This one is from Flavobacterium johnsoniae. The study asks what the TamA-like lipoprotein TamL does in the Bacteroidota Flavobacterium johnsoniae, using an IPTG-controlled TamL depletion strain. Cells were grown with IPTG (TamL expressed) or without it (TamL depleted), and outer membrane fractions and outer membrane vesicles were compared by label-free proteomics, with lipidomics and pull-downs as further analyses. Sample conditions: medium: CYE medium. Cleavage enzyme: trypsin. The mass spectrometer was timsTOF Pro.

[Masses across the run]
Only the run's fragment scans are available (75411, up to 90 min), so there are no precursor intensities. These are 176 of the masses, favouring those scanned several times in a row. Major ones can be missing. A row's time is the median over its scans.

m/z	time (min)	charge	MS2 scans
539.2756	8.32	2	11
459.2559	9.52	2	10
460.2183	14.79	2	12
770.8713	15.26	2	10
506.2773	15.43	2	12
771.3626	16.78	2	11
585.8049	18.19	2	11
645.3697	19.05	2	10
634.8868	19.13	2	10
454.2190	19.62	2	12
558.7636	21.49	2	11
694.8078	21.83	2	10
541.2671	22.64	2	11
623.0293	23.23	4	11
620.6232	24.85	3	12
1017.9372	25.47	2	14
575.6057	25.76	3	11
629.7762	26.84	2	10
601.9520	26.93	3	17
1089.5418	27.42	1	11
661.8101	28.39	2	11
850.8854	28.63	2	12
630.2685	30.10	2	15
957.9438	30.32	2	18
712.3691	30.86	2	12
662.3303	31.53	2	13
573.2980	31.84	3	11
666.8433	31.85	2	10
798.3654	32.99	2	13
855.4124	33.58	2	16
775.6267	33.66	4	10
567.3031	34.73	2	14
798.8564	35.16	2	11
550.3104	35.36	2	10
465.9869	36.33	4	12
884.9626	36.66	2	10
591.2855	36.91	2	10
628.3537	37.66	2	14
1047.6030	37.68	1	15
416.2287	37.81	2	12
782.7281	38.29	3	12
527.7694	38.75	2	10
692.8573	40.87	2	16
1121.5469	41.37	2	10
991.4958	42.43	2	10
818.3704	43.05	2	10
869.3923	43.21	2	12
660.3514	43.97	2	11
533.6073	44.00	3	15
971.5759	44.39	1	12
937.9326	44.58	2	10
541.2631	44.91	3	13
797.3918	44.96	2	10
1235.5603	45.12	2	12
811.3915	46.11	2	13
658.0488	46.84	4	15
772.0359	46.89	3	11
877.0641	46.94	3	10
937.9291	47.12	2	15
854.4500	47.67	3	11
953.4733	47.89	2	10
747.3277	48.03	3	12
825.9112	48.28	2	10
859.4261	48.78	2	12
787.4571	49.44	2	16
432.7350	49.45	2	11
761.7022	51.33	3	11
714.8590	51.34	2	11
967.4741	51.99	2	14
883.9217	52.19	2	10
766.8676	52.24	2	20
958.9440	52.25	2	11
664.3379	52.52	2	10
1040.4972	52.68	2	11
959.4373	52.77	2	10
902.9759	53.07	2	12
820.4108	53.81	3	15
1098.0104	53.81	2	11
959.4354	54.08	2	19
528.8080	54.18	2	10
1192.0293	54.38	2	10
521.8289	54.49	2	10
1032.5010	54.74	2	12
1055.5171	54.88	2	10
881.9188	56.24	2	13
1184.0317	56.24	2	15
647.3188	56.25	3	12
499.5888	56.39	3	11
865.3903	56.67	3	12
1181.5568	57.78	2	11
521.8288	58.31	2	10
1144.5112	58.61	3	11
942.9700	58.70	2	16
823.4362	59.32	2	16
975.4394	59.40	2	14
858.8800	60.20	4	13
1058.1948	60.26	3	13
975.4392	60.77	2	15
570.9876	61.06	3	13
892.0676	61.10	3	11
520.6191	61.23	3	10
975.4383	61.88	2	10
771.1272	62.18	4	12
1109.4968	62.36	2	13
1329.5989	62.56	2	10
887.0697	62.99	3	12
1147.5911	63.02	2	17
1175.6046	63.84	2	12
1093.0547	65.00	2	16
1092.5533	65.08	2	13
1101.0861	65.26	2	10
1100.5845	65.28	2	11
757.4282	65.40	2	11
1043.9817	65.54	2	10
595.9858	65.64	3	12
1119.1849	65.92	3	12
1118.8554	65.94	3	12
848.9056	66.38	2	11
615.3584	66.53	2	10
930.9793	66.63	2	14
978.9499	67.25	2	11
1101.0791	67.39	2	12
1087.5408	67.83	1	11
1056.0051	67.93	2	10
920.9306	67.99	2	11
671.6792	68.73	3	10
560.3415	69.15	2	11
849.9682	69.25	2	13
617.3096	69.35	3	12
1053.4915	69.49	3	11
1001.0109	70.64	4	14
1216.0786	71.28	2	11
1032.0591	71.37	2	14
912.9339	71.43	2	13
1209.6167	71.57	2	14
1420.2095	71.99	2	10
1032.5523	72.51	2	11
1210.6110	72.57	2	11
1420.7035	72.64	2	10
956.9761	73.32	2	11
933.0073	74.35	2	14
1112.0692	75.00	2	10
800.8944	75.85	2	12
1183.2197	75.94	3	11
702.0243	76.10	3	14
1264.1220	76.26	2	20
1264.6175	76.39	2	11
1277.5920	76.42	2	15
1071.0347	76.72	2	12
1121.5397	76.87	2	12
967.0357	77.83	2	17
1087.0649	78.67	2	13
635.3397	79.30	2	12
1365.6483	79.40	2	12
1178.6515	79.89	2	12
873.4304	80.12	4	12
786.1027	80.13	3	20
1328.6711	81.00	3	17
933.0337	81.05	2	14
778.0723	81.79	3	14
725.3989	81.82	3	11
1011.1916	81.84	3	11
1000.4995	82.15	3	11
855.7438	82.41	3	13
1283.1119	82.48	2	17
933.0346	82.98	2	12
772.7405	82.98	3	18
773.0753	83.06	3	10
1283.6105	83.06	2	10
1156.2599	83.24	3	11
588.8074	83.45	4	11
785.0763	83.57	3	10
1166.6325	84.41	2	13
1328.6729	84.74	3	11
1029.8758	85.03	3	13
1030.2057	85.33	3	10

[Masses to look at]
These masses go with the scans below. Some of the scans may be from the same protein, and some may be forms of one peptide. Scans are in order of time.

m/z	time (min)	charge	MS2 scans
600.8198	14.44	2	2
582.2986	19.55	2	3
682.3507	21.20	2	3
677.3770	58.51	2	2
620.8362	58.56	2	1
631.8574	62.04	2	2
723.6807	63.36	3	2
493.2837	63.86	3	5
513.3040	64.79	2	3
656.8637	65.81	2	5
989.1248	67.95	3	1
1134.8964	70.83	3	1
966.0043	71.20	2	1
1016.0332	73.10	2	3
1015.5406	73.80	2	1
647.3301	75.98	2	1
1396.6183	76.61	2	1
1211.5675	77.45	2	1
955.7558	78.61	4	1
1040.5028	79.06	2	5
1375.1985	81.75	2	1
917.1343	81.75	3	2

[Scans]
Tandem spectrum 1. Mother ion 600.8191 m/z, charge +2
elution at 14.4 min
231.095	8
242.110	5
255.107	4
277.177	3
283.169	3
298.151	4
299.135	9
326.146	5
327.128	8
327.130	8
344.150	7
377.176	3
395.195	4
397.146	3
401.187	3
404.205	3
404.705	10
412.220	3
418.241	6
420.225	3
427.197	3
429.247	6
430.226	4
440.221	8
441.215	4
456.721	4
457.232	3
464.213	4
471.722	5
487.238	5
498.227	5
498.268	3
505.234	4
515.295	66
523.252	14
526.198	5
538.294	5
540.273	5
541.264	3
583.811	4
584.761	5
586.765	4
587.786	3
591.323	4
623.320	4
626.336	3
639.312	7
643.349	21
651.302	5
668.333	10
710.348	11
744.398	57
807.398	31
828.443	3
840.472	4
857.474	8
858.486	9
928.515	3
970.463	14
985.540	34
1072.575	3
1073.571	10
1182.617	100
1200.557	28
Best match: QSGALTQPAATR
ID confidence: 0.99
From: SusC-like TonB-dependent receptor (Fjoh_1405, A5FK31)
Matched peaks:
ion	m/z
b(3)-H2O	255.107
b(4)-H2O	326.146
b(4)-NH3	327.130
b(4)	344.150
y(4)	418.241
y(8)++	429.247
b(5)-NH3	440.221
b(5)	457.232
y(5)-NH3	498.268
y(5)	515.295
b(6)-H2O	540.273
b(6)-NH3	541.264
y(6)-NH3	626.336
y(6)	643.349
b(7)-H2O	668.333
y(7)	744.398
y(8)-NH3	840.472
y(8)	857.474
y(9)	928.515
y(10)	985.540
y(11)	1072.575

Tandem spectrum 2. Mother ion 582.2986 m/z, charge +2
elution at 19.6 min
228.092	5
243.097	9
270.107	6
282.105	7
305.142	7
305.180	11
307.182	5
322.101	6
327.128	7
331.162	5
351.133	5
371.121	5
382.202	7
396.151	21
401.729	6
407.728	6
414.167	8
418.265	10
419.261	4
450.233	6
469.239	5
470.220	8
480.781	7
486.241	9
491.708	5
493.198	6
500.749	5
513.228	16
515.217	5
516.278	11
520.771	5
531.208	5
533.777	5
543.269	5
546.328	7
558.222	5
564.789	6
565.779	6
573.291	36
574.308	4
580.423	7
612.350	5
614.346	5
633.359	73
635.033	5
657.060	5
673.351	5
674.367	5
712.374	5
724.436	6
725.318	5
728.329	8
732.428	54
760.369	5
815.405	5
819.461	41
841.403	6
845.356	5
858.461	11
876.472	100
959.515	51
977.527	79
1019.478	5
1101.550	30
Best match: DATGSVSQISAK
ID confidence: 0.99
From: SusC-like TonB-dependent receptor (Fjoh_1405, A5FK31)
Matched peaks:
ion	m/z
b(3)-H2O	270.107
y(3)	305.180
b(4)-H2O	327.128
int GSVS	331.162
b(5)-H2O	414.167
y(4)	418.265
b(6)-H2O	513.228
y(11)-NH3++	516.278
y(5)	546.328
prec-H2O++	573.291
y(6)	633.359
b(8)-H2O	728.329
y(7)	732.428
y(8)	819.461
b(9)-H2O	841.403
y(9)-H2O	858.461
y(9)	876.472
y(10)-H2O	959.515
y(10)	977.527

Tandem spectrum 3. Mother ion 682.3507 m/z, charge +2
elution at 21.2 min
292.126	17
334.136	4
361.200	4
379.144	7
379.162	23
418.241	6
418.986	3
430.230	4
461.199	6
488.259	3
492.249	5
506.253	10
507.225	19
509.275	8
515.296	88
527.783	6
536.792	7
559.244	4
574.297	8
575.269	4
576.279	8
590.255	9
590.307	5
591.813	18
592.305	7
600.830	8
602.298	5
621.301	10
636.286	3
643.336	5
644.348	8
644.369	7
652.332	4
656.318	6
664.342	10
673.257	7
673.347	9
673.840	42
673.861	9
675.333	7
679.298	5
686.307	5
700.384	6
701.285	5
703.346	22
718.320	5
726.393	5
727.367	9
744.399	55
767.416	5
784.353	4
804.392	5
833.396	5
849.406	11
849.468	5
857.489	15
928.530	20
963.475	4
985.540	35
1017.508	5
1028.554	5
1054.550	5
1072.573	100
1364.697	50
Compared with scan 1, the neutral mass is about 163.06 Da heavier. Recurring here: that scan's y(4), y(5), y(7), y(8), y(9), y(10) and y(11). Shifted by that mass: that scan's b(4) to 507.225 (b(5) here).
Best match: YQSGALTQPAATR
ID confidence: 0.99
From: SusC-like TonB-dependent receptor (Fjoh_1405, A5FK31)
Matched peaks:
ion	m/z
b(2)	292.126
b(3)	379.162
y(4)	418.241
b(5)	507.225
y(5)	515.296
y(11)-H2O++	527.783
y(11)++	536.792
y(12)-H2O++	591.813
y(12)-NH3++	592.305
y(12)++	600.830
b(6)-H2O	602.298
prec-H2O++	673.347
prec-NH3++	673.840
b(7)-H2O	703.346
y(7)-H2O	726.393
y(7)-NH3	727.367
y(7)	744.399
b(8)	849.406
y(8)	857.489
y(9)	928.530
y(10)	985.540
b(10)	1017.508
y(11)-H2O	1054.550
y(11)	1072.573

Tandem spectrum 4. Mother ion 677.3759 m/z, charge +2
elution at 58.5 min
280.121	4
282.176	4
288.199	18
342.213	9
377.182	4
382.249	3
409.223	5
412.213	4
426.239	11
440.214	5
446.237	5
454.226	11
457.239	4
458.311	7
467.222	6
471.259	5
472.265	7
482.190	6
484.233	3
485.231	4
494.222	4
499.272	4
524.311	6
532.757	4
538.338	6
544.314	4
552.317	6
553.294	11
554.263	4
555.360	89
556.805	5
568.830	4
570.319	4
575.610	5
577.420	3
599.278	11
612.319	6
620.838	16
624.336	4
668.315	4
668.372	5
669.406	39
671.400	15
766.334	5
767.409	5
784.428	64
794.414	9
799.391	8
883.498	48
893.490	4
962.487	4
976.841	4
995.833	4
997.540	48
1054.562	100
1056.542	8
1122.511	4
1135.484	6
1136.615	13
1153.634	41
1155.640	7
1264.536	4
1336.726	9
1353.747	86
Best match: LSVGNVDNPGILR
ID confidence: 0.99
From: SusC-like TonB-dependent receptor (Fjoh_1405, A5FK31)
Matched peaks:
ion	m/z
b(3)-H2O	282.176
y(2)	288.199
b(5)-NH3	454.226
y(4)	458.311
b(5)	471.259
y(9)++	499.272
y(5)-NH3	538.338
b(6)-H2O	552.317
b(6)-NH3	553.294
y(5)	555.360
b(6)	570.319
y(12)-NH3++	612.319
y(12)++	620.838
b(7)-NH3	668.315
prec-H2O++	668.372
y(6)	669.406
y(7)-NH3	767.409
y(7)	784.428
b(8)	799.391
y(8)	883.498
y(9)	997.540
y(10)	1054.562
y(11)-NH3	1136.615
y(11)	1153.634
prec	1353.747

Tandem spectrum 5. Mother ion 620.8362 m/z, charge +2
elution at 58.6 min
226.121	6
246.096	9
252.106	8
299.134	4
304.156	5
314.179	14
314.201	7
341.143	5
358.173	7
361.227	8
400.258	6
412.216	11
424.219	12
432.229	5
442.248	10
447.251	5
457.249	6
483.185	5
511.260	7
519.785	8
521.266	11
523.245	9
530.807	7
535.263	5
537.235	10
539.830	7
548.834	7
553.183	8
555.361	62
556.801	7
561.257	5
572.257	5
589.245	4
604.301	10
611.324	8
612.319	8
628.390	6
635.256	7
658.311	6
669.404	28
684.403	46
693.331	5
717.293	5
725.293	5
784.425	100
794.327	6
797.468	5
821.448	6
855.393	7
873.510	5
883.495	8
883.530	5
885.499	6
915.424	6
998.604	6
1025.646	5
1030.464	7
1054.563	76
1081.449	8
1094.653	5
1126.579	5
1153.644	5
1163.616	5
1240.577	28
Compared with scan 4, the neutral mass is about 113.08 Da lighter. Shared peaks include scan 4's y(5), y(6), y(7), y(8), y(10) and y(11). Moved by the same mass: scan 4's b(5) to 358.173 (b(4) here), b(6) to 457.249 (b(5) here).
Best match: SVGNVDNPGILR
ID confidence: 0.99
From: SusC-like TonB-dependent receptor (Fjoh_1405, A5FK31)
Matched peaks:
ion	m/z
b(3)-H2O	226.121
b(4)-NH3	341.143
b(4)	358.173
y(8)++	442.248
b(5)	457.249
y(5)	555.361
b(6)	572.257
prec-NH3++	612.319
y(6)	669.404
y(7)	784.425
y(8)	883.495
y(10)	1054.563
y(11)	1153.644

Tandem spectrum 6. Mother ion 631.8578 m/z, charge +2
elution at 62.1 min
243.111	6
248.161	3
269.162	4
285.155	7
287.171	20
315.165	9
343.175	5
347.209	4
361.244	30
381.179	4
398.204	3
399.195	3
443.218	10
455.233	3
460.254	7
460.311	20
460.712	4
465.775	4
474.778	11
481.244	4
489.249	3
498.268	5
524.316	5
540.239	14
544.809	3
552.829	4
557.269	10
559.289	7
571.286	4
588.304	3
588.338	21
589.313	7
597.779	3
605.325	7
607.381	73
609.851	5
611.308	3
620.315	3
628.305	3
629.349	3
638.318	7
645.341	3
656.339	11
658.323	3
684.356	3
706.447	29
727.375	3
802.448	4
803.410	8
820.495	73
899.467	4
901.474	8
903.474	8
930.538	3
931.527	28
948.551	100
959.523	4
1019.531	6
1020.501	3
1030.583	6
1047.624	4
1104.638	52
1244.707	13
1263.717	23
Best match: SAGVQNVFVLTK
ID confidence: 0.99
From: SusC-like TonB-dependent receptor (Fjoh_1405, A5FK31)
Matched peaks:
ion	m/z
int QN	243.111
y(2)	248.161
int GVQ	285.155
a(4)	287.171
b(4)	315.165
y(3)	361.244
int GVQN	399.195
b(5)	443.218
int NVFV	460.254
y(4)	460.311
y(8)-H2O++	465.775
y(8)++	474.778
int QNVF	489.249
y(9)++	524.316
b(6)-NH3	540.239
y(10)++	552.829
b(6)	557.269
y(11)++	588.338
y(5)	607.381
b(7)-H2O	638.318
b(7)	656.339
y(6)	706.447
b(8)	803.410
y(7)	820.495
y(8)-H2O	930.538
y(8)-NH3	931.527
y(8)	948.551
y(9)-NH3	1030.583
y(9)	1047.624
y(10)	1104.638

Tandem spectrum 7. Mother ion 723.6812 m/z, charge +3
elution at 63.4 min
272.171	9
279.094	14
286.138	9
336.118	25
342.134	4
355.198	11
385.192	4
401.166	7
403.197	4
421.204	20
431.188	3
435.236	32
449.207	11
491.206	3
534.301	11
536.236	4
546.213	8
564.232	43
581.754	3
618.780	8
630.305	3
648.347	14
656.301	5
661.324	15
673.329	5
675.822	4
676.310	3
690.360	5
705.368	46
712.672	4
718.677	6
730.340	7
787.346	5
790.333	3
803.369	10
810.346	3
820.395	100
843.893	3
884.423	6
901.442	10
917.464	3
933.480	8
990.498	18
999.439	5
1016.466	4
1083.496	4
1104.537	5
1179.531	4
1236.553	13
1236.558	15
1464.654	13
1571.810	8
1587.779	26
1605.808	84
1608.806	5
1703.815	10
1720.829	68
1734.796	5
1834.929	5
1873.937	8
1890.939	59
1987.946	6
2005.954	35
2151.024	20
Best match: YDGLDPEKFNGIDGNVYPR
ID confidence: 0.99
From: SusC-like TonB-dependent receptor (Fjoh_1405, A5FK31)
Matched peaks:
ion	m/z
y(2)	272.171
b(2)	279.094
int DGL	286.138
b(3)	336.118
int PEK	355.198
int DGLD	401.166
b(4)-H2O	431.188
y(3)	435.236
b(4)	449.207
y(4)	534.301
a(5)	536.236
b(5)-H2O	546.213
b(5)	564.232
b(10)-NH3++	581.754
b(11)++	618.780
y(5)	648.347
int PEKFNG	673.329
y(12)++	690.360
y(6)	705.368
b(7)	790.333
y(7)-NH3	803.369
y(7)	820.395
y(16)++	917.464
y(8)	933.480
y(9)	990.498
y(10)	1104.537
b(10)	1179.531
b(11)	1236.553
b(13)	1464.654
y(14)-H2O	1587.779
y(14)	1605.808
y(15)-NH3	1703.815
y(15)	1720.829
b(16)	1734.796
y(17)-NH3	1873.937
y(17)	1890.939
y(18)-H2O	1987.946
y(18)	2005.954

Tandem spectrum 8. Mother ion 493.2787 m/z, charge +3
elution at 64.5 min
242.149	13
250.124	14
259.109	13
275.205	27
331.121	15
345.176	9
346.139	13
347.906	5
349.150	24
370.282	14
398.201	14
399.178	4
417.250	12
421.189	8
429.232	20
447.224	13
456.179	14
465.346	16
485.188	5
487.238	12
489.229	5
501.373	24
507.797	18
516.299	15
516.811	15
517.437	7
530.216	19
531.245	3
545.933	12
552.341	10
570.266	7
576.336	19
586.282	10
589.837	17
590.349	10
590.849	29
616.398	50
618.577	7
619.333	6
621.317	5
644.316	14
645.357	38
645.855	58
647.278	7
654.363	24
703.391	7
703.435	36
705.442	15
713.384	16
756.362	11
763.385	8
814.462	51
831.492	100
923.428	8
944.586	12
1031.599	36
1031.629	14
Best match: GLEFSLQSDIIKK
ID confidence: 0.99
From: SusC-like TonB-dependent receptor (Fjoh_1405, A5FK31)
Matched peaks:
ion	m/z
int LQ	242.149
y(2)	275.205
int QSD	331.121
y(3)-H2O	370.282
int SDII	429.232
b(4)	447.224
y(4)	501.373
y(9)-NH3++	507.797
y(9)++	516.299
y(10)++	589.837
y(5)	616.398
y(11)-H2O++	645.357
y(11)-NH3++	645.855
y(11)++	654.363
y(6)	703.435
y(7)-NH3	814.462
y(7)	831.492
y(8)	944.586
y(9)	1031.599

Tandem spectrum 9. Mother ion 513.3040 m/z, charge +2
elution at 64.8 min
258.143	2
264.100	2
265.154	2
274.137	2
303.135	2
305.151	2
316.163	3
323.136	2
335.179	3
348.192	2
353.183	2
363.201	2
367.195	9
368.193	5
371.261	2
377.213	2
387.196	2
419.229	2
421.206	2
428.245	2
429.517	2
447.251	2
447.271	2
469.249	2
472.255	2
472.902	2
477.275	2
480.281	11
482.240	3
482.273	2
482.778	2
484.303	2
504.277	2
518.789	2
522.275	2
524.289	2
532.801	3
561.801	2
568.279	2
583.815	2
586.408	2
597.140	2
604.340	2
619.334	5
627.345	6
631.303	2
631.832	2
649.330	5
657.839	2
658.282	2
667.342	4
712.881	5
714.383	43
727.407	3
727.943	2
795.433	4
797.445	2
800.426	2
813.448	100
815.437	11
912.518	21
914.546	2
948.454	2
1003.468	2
Best match: IVVSFIGYK
ID confidence: 0.50
Also possible: LVVSFLGYK - 0.50
Mass alone cannot separate the I and L versions.
From: SusC-like TonB-dependent receptor (Fjoh_1405, A5FK31)
Matched peaks (first sequence):
ion	m/z
int SFI	348.192
y(3)	367.195
y(4)	480.281
y(5)	627.345
y(6)	714.383
y(7)-H2O	795.433
y(7)	813.448
y(8)	912.518

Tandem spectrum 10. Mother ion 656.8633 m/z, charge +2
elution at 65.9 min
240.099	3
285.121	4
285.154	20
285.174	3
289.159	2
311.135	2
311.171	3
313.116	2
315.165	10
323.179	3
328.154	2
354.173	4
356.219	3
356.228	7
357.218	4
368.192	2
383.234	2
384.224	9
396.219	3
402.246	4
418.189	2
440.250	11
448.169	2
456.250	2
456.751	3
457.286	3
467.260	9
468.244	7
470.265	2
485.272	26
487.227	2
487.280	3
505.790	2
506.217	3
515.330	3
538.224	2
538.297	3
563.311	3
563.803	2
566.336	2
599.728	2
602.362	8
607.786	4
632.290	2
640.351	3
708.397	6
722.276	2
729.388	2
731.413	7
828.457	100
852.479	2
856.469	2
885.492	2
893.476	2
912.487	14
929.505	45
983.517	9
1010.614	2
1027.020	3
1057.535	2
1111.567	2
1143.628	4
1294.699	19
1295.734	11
Best match: GINVTPESLIGGR
ID confidence: 0.99
From: SusC-like TonB-dependent receptor (Fjoh_1405, A5FK31)
Matched peaks:
ion	m/z
b(3)	285.154
y(3)	289.159
int NVT	315.165
a(4)	356.228
b(4)	384.224
y(4)	402.246
y(9)-H2O++	456.250
b(5)-H2O	467.260
b(5)-NH3	468.244
b(5)	485.272
y(10)-H2O++	505.790
y(5)	515.330
y(6)	602.362
y(8)	828.457
b(9)-H2O	893.476
y(9)	929.505

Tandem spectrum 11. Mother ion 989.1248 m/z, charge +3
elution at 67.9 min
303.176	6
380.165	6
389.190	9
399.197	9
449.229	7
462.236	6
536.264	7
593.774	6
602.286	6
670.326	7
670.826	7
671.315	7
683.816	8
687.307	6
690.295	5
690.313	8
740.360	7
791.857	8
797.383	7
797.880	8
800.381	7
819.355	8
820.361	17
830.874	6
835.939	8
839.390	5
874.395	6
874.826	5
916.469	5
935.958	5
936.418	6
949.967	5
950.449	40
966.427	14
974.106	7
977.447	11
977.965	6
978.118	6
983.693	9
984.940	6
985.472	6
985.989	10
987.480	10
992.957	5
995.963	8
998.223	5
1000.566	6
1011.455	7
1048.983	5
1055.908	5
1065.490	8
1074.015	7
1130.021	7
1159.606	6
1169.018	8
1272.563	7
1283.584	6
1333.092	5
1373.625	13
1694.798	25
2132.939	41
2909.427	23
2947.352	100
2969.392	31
Best match: RQTDLSNVSSDYLNTGFTFEDNGTQR
ID confidence: 0.90
From: SusC-like TonB-dependent receptor (Fjoh_1405, A5FK31)
Matched peaks:
ion	m/z
y(2)	303.176
b(7)-H2O++	399.197
b(8)-NH3++	449.229
b(10)-NH3++	536.264
b(11)-NH3++	593.774
b(11)++	602.286
b(12)++	683.816
y(6)	690.313
b(13)++	740.360
y(14)-NH3++	791.857
b(14)++	797.383
b(14)++ 13C	797.880
y(14)++	800.381
y(7)	819.355
b(15)-NH3++	839.390
y(8)	966.427
b(19)-NH3++	1065.490
b(19)++	1074.015
b(20)-NH3++	1130.021
b(23)-H2O++	1272.563
b(15)	1694.798
y(19)-H2O	2132.939

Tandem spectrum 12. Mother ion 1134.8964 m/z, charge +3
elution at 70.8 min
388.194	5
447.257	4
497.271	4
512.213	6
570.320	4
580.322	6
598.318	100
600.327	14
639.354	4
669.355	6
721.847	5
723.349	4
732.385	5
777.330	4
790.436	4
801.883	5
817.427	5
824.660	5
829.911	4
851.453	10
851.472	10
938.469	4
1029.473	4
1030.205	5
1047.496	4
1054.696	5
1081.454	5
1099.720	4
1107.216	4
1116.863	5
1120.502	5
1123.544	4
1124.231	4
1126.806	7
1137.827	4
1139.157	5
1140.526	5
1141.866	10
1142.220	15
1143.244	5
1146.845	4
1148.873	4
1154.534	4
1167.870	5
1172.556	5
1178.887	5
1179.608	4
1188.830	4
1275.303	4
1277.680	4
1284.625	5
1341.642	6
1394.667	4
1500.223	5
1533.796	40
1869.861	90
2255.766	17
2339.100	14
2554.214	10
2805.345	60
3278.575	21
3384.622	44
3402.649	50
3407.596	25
Best match: TTGQPIPGVNVNVQGAPN(deam)GASTGFDGNYQLSNVK
ID confidence: 0.85
Also possible: other - 0.15
From: SusC-like TonB-dependent receptor (Fjoh_1405, A5FK31)
Matched peaks:
ion	m/z
y(4)	447.257
a(6)	570.320
b(6)	598.318
y(13)++	721.847
b(9)	851.453
b(13)	1277.680
y(11)	1284.625
y(12)	1341.642
y(28)-NH3++	1394.667
b(16)	1533.796
y(18)	1869.861
y(23)	2339.100
y(28)	2805.345
prec	3402.649

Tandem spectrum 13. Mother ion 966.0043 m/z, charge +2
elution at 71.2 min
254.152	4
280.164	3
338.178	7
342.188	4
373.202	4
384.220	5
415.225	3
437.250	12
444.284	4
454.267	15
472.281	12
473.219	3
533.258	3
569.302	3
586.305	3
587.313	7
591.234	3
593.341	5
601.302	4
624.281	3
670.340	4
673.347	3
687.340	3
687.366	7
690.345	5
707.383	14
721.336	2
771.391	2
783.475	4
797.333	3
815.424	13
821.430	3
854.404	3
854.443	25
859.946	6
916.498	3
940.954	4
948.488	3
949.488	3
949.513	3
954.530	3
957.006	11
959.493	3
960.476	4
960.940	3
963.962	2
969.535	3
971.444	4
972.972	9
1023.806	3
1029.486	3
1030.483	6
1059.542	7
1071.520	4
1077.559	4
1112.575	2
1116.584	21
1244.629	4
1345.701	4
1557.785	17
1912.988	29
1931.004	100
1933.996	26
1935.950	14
Best match: TLGTVNTQYVFNGVVYR
ID confidence: 0.99
From: SusC-like TonB-dependent receptor (Fjoh_1405, A5FK31)
Matched peaks:
ion	m/z
b(3)-H2O	254.152
y(2)	338.178
b(4)	373.202
y(3)	437.250
a(5)	444.284
b(5)-H2O	454.267
b(5)	472.281
y(5)	593.341
b(7)-NH3	670.340
y(11)++	673.347
b(7)	687.366
y(6)	707.383
y(13)-NH3++	771.391
b(8)	815.424
y(14)-H2O++	821.430
y(7)	854.443
prec-H2O++	957.006
b(9)-H2O	960.476
b(10)-H2O	1059.542
b(10)	1077.559
y(9)	1116.584
y(10)	1244.629
y(11)	1345.701
prec	1931.004

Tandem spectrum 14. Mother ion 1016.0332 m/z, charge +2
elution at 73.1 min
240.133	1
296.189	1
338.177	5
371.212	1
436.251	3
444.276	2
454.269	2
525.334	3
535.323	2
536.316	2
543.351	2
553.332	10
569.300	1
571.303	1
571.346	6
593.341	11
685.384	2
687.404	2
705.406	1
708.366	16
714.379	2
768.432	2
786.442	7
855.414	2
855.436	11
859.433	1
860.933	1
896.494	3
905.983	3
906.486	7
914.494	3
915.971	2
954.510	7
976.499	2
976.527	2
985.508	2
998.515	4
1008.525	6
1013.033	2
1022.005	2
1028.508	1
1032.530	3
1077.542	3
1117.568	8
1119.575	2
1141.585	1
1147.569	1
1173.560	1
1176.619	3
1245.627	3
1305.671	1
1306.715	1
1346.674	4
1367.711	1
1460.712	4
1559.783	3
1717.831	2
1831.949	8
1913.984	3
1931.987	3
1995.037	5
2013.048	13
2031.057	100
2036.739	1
Against scan 13, this peptide measures about 100.06 Da heavier. Recurring here: scan 13's y(2) and y(5). Moved by the same mass: scan 13's y(7) to 954.510 (y(8) here).
Best match: VTLGTVNTQYVFN(deam)GVVYR
ID confidence: 0.99
From: SusC-like TonB-dependent receptor (Fjoh_1405, A5FK31)
Matched peaks:
ion	m/z
y(2)	338.177
b(5)-H2O	454.269
y(4)	536.316
a(6)	543.351
b(6)-H2O	553.332
b(6)	571.346
y(5)	593.341
b(7)	685.384
y(6)	708.366
b(8)-H2O	768.432
b(8)	786.442
y(7)	855.436
y(15)++	859.433
b(9)-H2O	896.494
b(9)	914.494
y(16)++	915.971
y(8)	954.510
b(10)	1077.542
y(9)	1117.568
b(11)	1176.619
y(10)	1245.627
b(12)-H2O	1305.671
y(11)	1346.674
y(12)	1460.712
y(13)	1559.783
y(15)	1717.831
y(17)-H2O	1913.984
y(17)	1931.987
prec	2031.057

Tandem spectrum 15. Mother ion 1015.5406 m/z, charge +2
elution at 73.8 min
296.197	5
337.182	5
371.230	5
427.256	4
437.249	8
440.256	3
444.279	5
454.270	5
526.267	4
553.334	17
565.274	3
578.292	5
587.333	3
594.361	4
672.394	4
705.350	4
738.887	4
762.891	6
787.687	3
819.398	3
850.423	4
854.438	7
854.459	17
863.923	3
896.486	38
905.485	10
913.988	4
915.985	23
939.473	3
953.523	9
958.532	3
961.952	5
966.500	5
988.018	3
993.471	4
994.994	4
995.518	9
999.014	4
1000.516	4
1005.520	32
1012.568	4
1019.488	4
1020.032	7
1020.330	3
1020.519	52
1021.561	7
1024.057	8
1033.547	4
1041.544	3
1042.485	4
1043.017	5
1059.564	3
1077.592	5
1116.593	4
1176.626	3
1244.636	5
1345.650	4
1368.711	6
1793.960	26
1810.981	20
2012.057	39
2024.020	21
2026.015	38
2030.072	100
Relative to scan 14, this peptide measures about 0.99 Da lighter. Recurring here: scan 14's b(11). Shifted by that mass: scan 14's y(7) to 854.459, y(8) to 953.523, y(9) to 1116.593, y(10) to 1244.636.
Best match: VTLGTVNTQYVFNGVVYR
ID confidence: 0.90
From: SusC-like TonB-dependent receptor (Fjoh_1405, A5FK31)
Matched peaks:
ion	m/z
b(3)-H2O	296.197
b(4)	371.230
y(3)	437.249
b(5)-H2O	454.270
b(6)-H2O	553.334
y(15)-NH3++	850.423
y(7)	854.459
b(9)-H2O	896.486
y(8)	953.523
b(10)-H2O	1059.564
y(9)	1116.593
b(11)	1176.626
y(10)	1244.636
prec	2030.072

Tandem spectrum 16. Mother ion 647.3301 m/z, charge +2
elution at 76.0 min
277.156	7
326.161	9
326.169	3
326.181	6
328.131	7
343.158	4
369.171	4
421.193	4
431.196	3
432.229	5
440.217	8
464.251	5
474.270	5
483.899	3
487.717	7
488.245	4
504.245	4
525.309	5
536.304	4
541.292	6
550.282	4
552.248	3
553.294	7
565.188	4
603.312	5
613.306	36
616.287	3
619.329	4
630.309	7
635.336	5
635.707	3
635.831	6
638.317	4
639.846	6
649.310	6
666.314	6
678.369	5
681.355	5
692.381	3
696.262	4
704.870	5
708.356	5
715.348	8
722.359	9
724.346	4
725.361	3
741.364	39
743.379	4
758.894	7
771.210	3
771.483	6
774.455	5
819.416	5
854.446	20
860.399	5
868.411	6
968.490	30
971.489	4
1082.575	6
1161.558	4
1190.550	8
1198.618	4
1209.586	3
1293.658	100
Best match: PDINLQSFFGR
ID confidence: 0.99
From: SusC-like TonB-dependent receptor (Fjoh_1405, A5FK31)
Matched peaks:
ion	m/z
b(3)	326.169
int DIN	343.158
b(4)	440.217
y(9)++	541.292
b(5)	553.294
y(5)	613.306
prec-H2O++	638.317
b(6)	681.355
y(6)-NH3	724.346
y(6)	741.364
y(7)	854.446
y(8)	968.490
prec	1293.658

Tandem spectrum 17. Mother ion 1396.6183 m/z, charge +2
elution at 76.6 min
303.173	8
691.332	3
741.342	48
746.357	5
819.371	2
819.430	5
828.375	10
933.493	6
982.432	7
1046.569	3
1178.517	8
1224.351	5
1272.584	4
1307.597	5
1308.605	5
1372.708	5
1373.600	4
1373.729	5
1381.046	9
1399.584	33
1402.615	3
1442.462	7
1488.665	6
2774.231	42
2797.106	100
Best match: (pyro)-QTDLSNVSSDYLNTGFTFEDNGTQR
ID confidence: 0.60
Also possible: other - 0.40
From: SusC-like TonB-dependent receptor (Fjoh_1405, A5FK31), if the peptide is right
Matched peaks:
ion	m/z
y(2)	303.173
b(7)	741.342
y(7)	819.371
b(8)	828.375
b(13)-H2O	1402.615

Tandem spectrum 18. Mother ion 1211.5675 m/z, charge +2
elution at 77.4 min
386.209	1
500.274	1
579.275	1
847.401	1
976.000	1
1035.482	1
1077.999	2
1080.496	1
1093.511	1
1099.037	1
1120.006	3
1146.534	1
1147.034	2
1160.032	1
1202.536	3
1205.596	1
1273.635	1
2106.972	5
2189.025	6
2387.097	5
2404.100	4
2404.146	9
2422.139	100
Best match: ALMGTASTNWQDEIFHTALTTN
ID confidence: 0.60
Also possible: other - 0.40
From: SusC-like TonB-dependent receptor (Fjoh_1405, A5FK31), if the peptide is right
Matched peaks:
ion	m/z
b(9)	847.401
b(19)-H2O++	1035.482
y(19)	2106.972
b(20)	2189.025
prec	2422.139

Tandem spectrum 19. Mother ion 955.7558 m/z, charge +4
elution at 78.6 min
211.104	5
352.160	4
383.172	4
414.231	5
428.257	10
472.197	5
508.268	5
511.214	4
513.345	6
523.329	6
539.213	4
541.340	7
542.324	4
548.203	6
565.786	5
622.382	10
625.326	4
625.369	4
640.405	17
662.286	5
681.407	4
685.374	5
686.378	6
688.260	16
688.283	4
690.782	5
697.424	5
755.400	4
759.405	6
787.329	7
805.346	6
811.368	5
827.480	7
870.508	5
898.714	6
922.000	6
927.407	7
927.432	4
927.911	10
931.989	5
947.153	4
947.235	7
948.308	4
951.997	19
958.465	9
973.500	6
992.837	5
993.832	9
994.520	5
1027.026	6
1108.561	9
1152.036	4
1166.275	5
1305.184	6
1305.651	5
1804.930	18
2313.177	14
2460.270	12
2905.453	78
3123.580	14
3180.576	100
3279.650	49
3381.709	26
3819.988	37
Best match: VLINTVGFAPNSFFVYEQLYDANKKPIAGAYVDR
ID confidence: 0.60
Also possible: other - 0.40
From: SusC-like TonB-dependent receptor (Fjoh_1405, A5FK31), if the peptide is right
Matched peaks:
ion	m/z
b(5)-H2O	523.329
b(5)	541.340
b(6)-H2O	622.382
b(6)	640.405
b(7)	697.424
y(14)++	759.405
b(8)-NH3	827.480
y(26)+++	992.837
y(20)	2313.177
y(21)	2460.270
y(25)	2905.453
y(27)	3123.580
y(28)	3180.576
y(29)	3279.650
prec	3819.988

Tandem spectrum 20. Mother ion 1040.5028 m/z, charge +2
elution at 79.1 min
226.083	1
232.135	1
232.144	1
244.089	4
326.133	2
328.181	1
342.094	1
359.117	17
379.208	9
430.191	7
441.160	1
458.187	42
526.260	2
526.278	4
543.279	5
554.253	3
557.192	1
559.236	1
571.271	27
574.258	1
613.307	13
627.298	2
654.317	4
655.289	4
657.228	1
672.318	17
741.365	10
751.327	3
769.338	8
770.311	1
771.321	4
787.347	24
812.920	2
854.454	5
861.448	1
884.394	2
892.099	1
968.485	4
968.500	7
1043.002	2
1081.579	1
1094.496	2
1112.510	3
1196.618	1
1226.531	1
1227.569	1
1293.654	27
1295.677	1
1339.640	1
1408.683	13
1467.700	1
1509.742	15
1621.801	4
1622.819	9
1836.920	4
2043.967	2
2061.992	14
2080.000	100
Against scan 16, this peptide measures about 786.35 Da heavier. Shared peaks include scan 16's y(5), y(6), y(7) and y(8). Moved by the same mass: scan 16's b(3) to 1112.510 (b(10) here), b(5) to 1339.640 (b(12) here), b(6) to 1467.700 (b(13) here).
Best match: NEDVITDPDINLQSFFGR
ID confidence: 0.99
From: SusC-like TonB-dependent receptor (Fjoh_1405, A5FK31)
Matched peaks:
ion	m/z
b(2)-H2O	226.083
y(2)	232.144
b(2)	244.089
b(3)-NH3	342.094
b(3)	359.117
y(3)	379.208
a(4)	430.191
b(4)-NH3	441.160
b(4)	458.187
y(4)	526.278
a(5)	543.279
b(5)-NH3	554.253
b(5)	571.271
y(5)	613.307
b(6)-H2O	654.317
b(6)-NH3	655.289
b(6)	672.318
y(6)	741.365
b(7)-H2O	769.338
b(7)-NH3	770.311
b(7)	787.347
y(7)	854.454
y(15)++	861.448
b(8)	884.394
y(8)	968.500
y(9)	1081.579
b(10)-H2O	1094.496
b(10)	1112.510
y(10)	1196.618
y(11)	1293.654
b(12)	1339.640
y(12)	1408.683
b(13)	1467.700
y(13)	1509.742
y(14)	1622.819
y(16)	1836.920
prec	2080.000

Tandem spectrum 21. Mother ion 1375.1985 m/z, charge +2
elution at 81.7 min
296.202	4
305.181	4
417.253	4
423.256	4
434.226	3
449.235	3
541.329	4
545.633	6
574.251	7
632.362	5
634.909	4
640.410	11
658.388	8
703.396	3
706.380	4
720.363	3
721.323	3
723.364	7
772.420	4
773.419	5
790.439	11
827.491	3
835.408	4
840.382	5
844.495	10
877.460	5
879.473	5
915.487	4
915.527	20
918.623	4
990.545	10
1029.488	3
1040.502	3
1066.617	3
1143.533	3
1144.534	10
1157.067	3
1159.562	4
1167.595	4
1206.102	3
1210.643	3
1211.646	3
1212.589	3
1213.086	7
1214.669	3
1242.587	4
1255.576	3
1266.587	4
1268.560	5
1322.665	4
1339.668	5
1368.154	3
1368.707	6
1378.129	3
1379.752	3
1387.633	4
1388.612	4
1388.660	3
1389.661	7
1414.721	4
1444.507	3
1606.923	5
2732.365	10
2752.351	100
Best match: VLINTVGFAPNSFFVYEQLYDANK
ID confidence: 0.90
From: SusC-like TonB-dependent receptor (Fjoh_1405, A5FK31)
Matched peaks:
ion	m/z
b(4)-NH3	423.256
b(5)	541.329
b(6)	640.410
y(6)	723.364
b(8)	844.495
b(9)	915.527
y(9)	1143.533
y(21)++	1212.589
y(21)++ 13C	1213.086
y(10)	1242.587
y(11)	1389.661

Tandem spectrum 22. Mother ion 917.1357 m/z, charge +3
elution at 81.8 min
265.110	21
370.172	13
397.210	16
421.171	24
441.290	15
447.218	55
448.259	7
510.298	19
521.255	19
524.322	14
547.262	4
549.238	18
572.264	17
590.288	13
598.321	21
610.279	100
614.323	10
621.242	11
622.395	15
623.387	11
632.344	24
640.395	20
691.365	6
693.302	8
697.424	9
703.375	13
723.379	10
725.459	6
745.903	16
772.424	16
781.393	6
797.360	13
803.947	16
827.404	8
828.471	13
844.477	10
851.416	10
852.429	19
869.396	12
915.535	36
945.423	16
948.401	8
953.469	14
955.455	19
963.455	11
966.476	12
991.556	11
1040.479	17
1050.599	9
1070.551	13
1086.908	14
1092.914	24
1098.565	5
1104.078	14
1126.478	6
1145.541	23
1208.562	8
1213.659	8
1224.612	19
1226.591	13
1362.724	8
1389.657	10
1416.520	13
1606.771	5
Same neutral mass as scan 21, in a different charge state and at about the same time. Recurring here: scan 21's b(6), b(8), b(9), y(6) and y(11).
Best match: VLINTVGFAPNSFFVYEQLYDANK
ID confidence: 0.99
From: SusC-like TonB-dependent receptor (Fjoh_1405, A5FK31)
Matched peaks:
ion	m/z
int APNS	370.172
int YEQ	421.171
y(4)	447.218
y(9)++	572.264
y(5)	610.279
b(6)-H2O	622.395
b(6)-NH3	623.387
b(6)	640.395
b(7)	697.424
y(6)	723.379
b(8)	844.477
y(7)	851.416
y(14)++	869.396
b(9)	915.535
y(16)++	953.469
y(8)-NH3	963.455
y(9)-NH3	1126.478
b(12)	1213.659
y(10)-H2O	1224.612
y(11)	1389.657
y(13)-NH3	1606.771

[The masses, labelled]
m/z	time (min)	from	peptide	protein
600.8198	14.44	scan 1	QSGALTQPAATR	SusC-like TonB-dependent receptor (A5FK31)
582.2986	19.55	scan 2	DATGSVSQISAK	SusC-like TonB-dependent receptor (A5FK31)
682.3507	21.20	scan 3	YQSGALTQPAATR	SusC-like TonB-dependent receptor (A5FK31)
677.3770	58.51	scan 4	LSVGNVDNPGILR	SusC-like TonB-dependent receptor (A5FK31)
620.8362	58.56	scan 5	SVGNVDNPGILR	SusC-like TonB-dependent receptor (A5FK31)
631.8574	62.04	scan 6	SAGVQNVFVLTK	SusC-like TonB-dependent receptor (A5FK31)
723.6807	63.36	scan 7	YDGLDPEKFNGIDGNVYPR	SusC-like TonB-dependent receptor (A5FK31)
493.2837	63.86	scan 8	GLEFSLQSDIIKK	SusC-like TonB-dependent receptor (A5FK31)
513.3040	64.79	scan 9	IVVSFIGYK (I or L uncertain)	SusC-like TonB-dependent receptor (A5FK31)
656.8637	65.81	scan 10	GINVTPESLIGGR	SusC-like TonB-dependent receptor (A5FK31)
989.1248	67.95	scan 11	RQTDLSNVSSDYLNTGFTFEDNGTQR	SusC-like TonB-dependent receptor (A5FK31)
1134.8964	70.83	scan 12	TTGQPIPGVNVNVQGAPN(deam)GASTGFDGNYQLSNVK	SusC-like TonB-dependent receptor (A5FK31)
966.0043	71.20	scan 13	TLGTVNTQYVFNGVVYR	SusC-like TonB-dependent receptor (A5FK31)
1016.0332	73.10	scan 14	VTLGTVNTQYVFN(deam)GVVYR	SusC-like TonB-dependent receptor (A5FK31)
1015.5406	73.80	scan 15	VTLGTVNTQYVFNGVVYR	SusC-like TonB-dependent receptor (A5FK31)
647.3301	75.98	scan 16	PDINLQSFFGR	SusC-like TonB-dependent receptor (A5FK31)
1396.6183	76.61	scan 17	(pyro)-QTDLSNVSSDYLNTGFTFEDNGTQR (uncertain)	SusC-like TonB-dependent receptor (A5FK31), if the peptide is right
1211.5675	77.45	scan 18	ALMGTASTNWQDEIFHTALTTN (uncertain)	SusC-like TonB-dependent receptor (A5FK31), if the peptide is right
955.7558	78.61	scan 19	VLINTVGFAPNSFFVYEQLYDANKKPIAGAYVDR (uncertain)	SusC-like TonB-dependent receptor (A5FK31), if the peptide is right
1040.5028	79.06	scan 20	NEDVITDPDINLQSFFGR	SusC-like TonB-dependent receptor (A5FK31)
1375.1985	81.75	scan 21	VLINTVGFAPNSFFVYEQLYDANK	SusC-like TonB-dependent receptor (A5FK31)
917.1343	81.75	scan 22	VLINTVGFAPNSFFVYEQLYDANK	SusC-like TonB-dependent receptor (A5FK31)

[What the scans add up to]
- Scans 1, 2, 3, 4, 5, 6, 7, 8, 9, 10, 11, 12, 13, 14, 15, 16, 20, 21 and 22: 17 peptides of SusC-like TonB-dependent receptor (Fjoh_1405, A5FK31). These scans cover residues 33-66, 71-79, 118-129, 134-146, 320-332, 534-564, 644-661, 734-746, 791-814, 889-914 and 951-981 of its 993 residues. Scans 17, 18 and 19 may belong here too.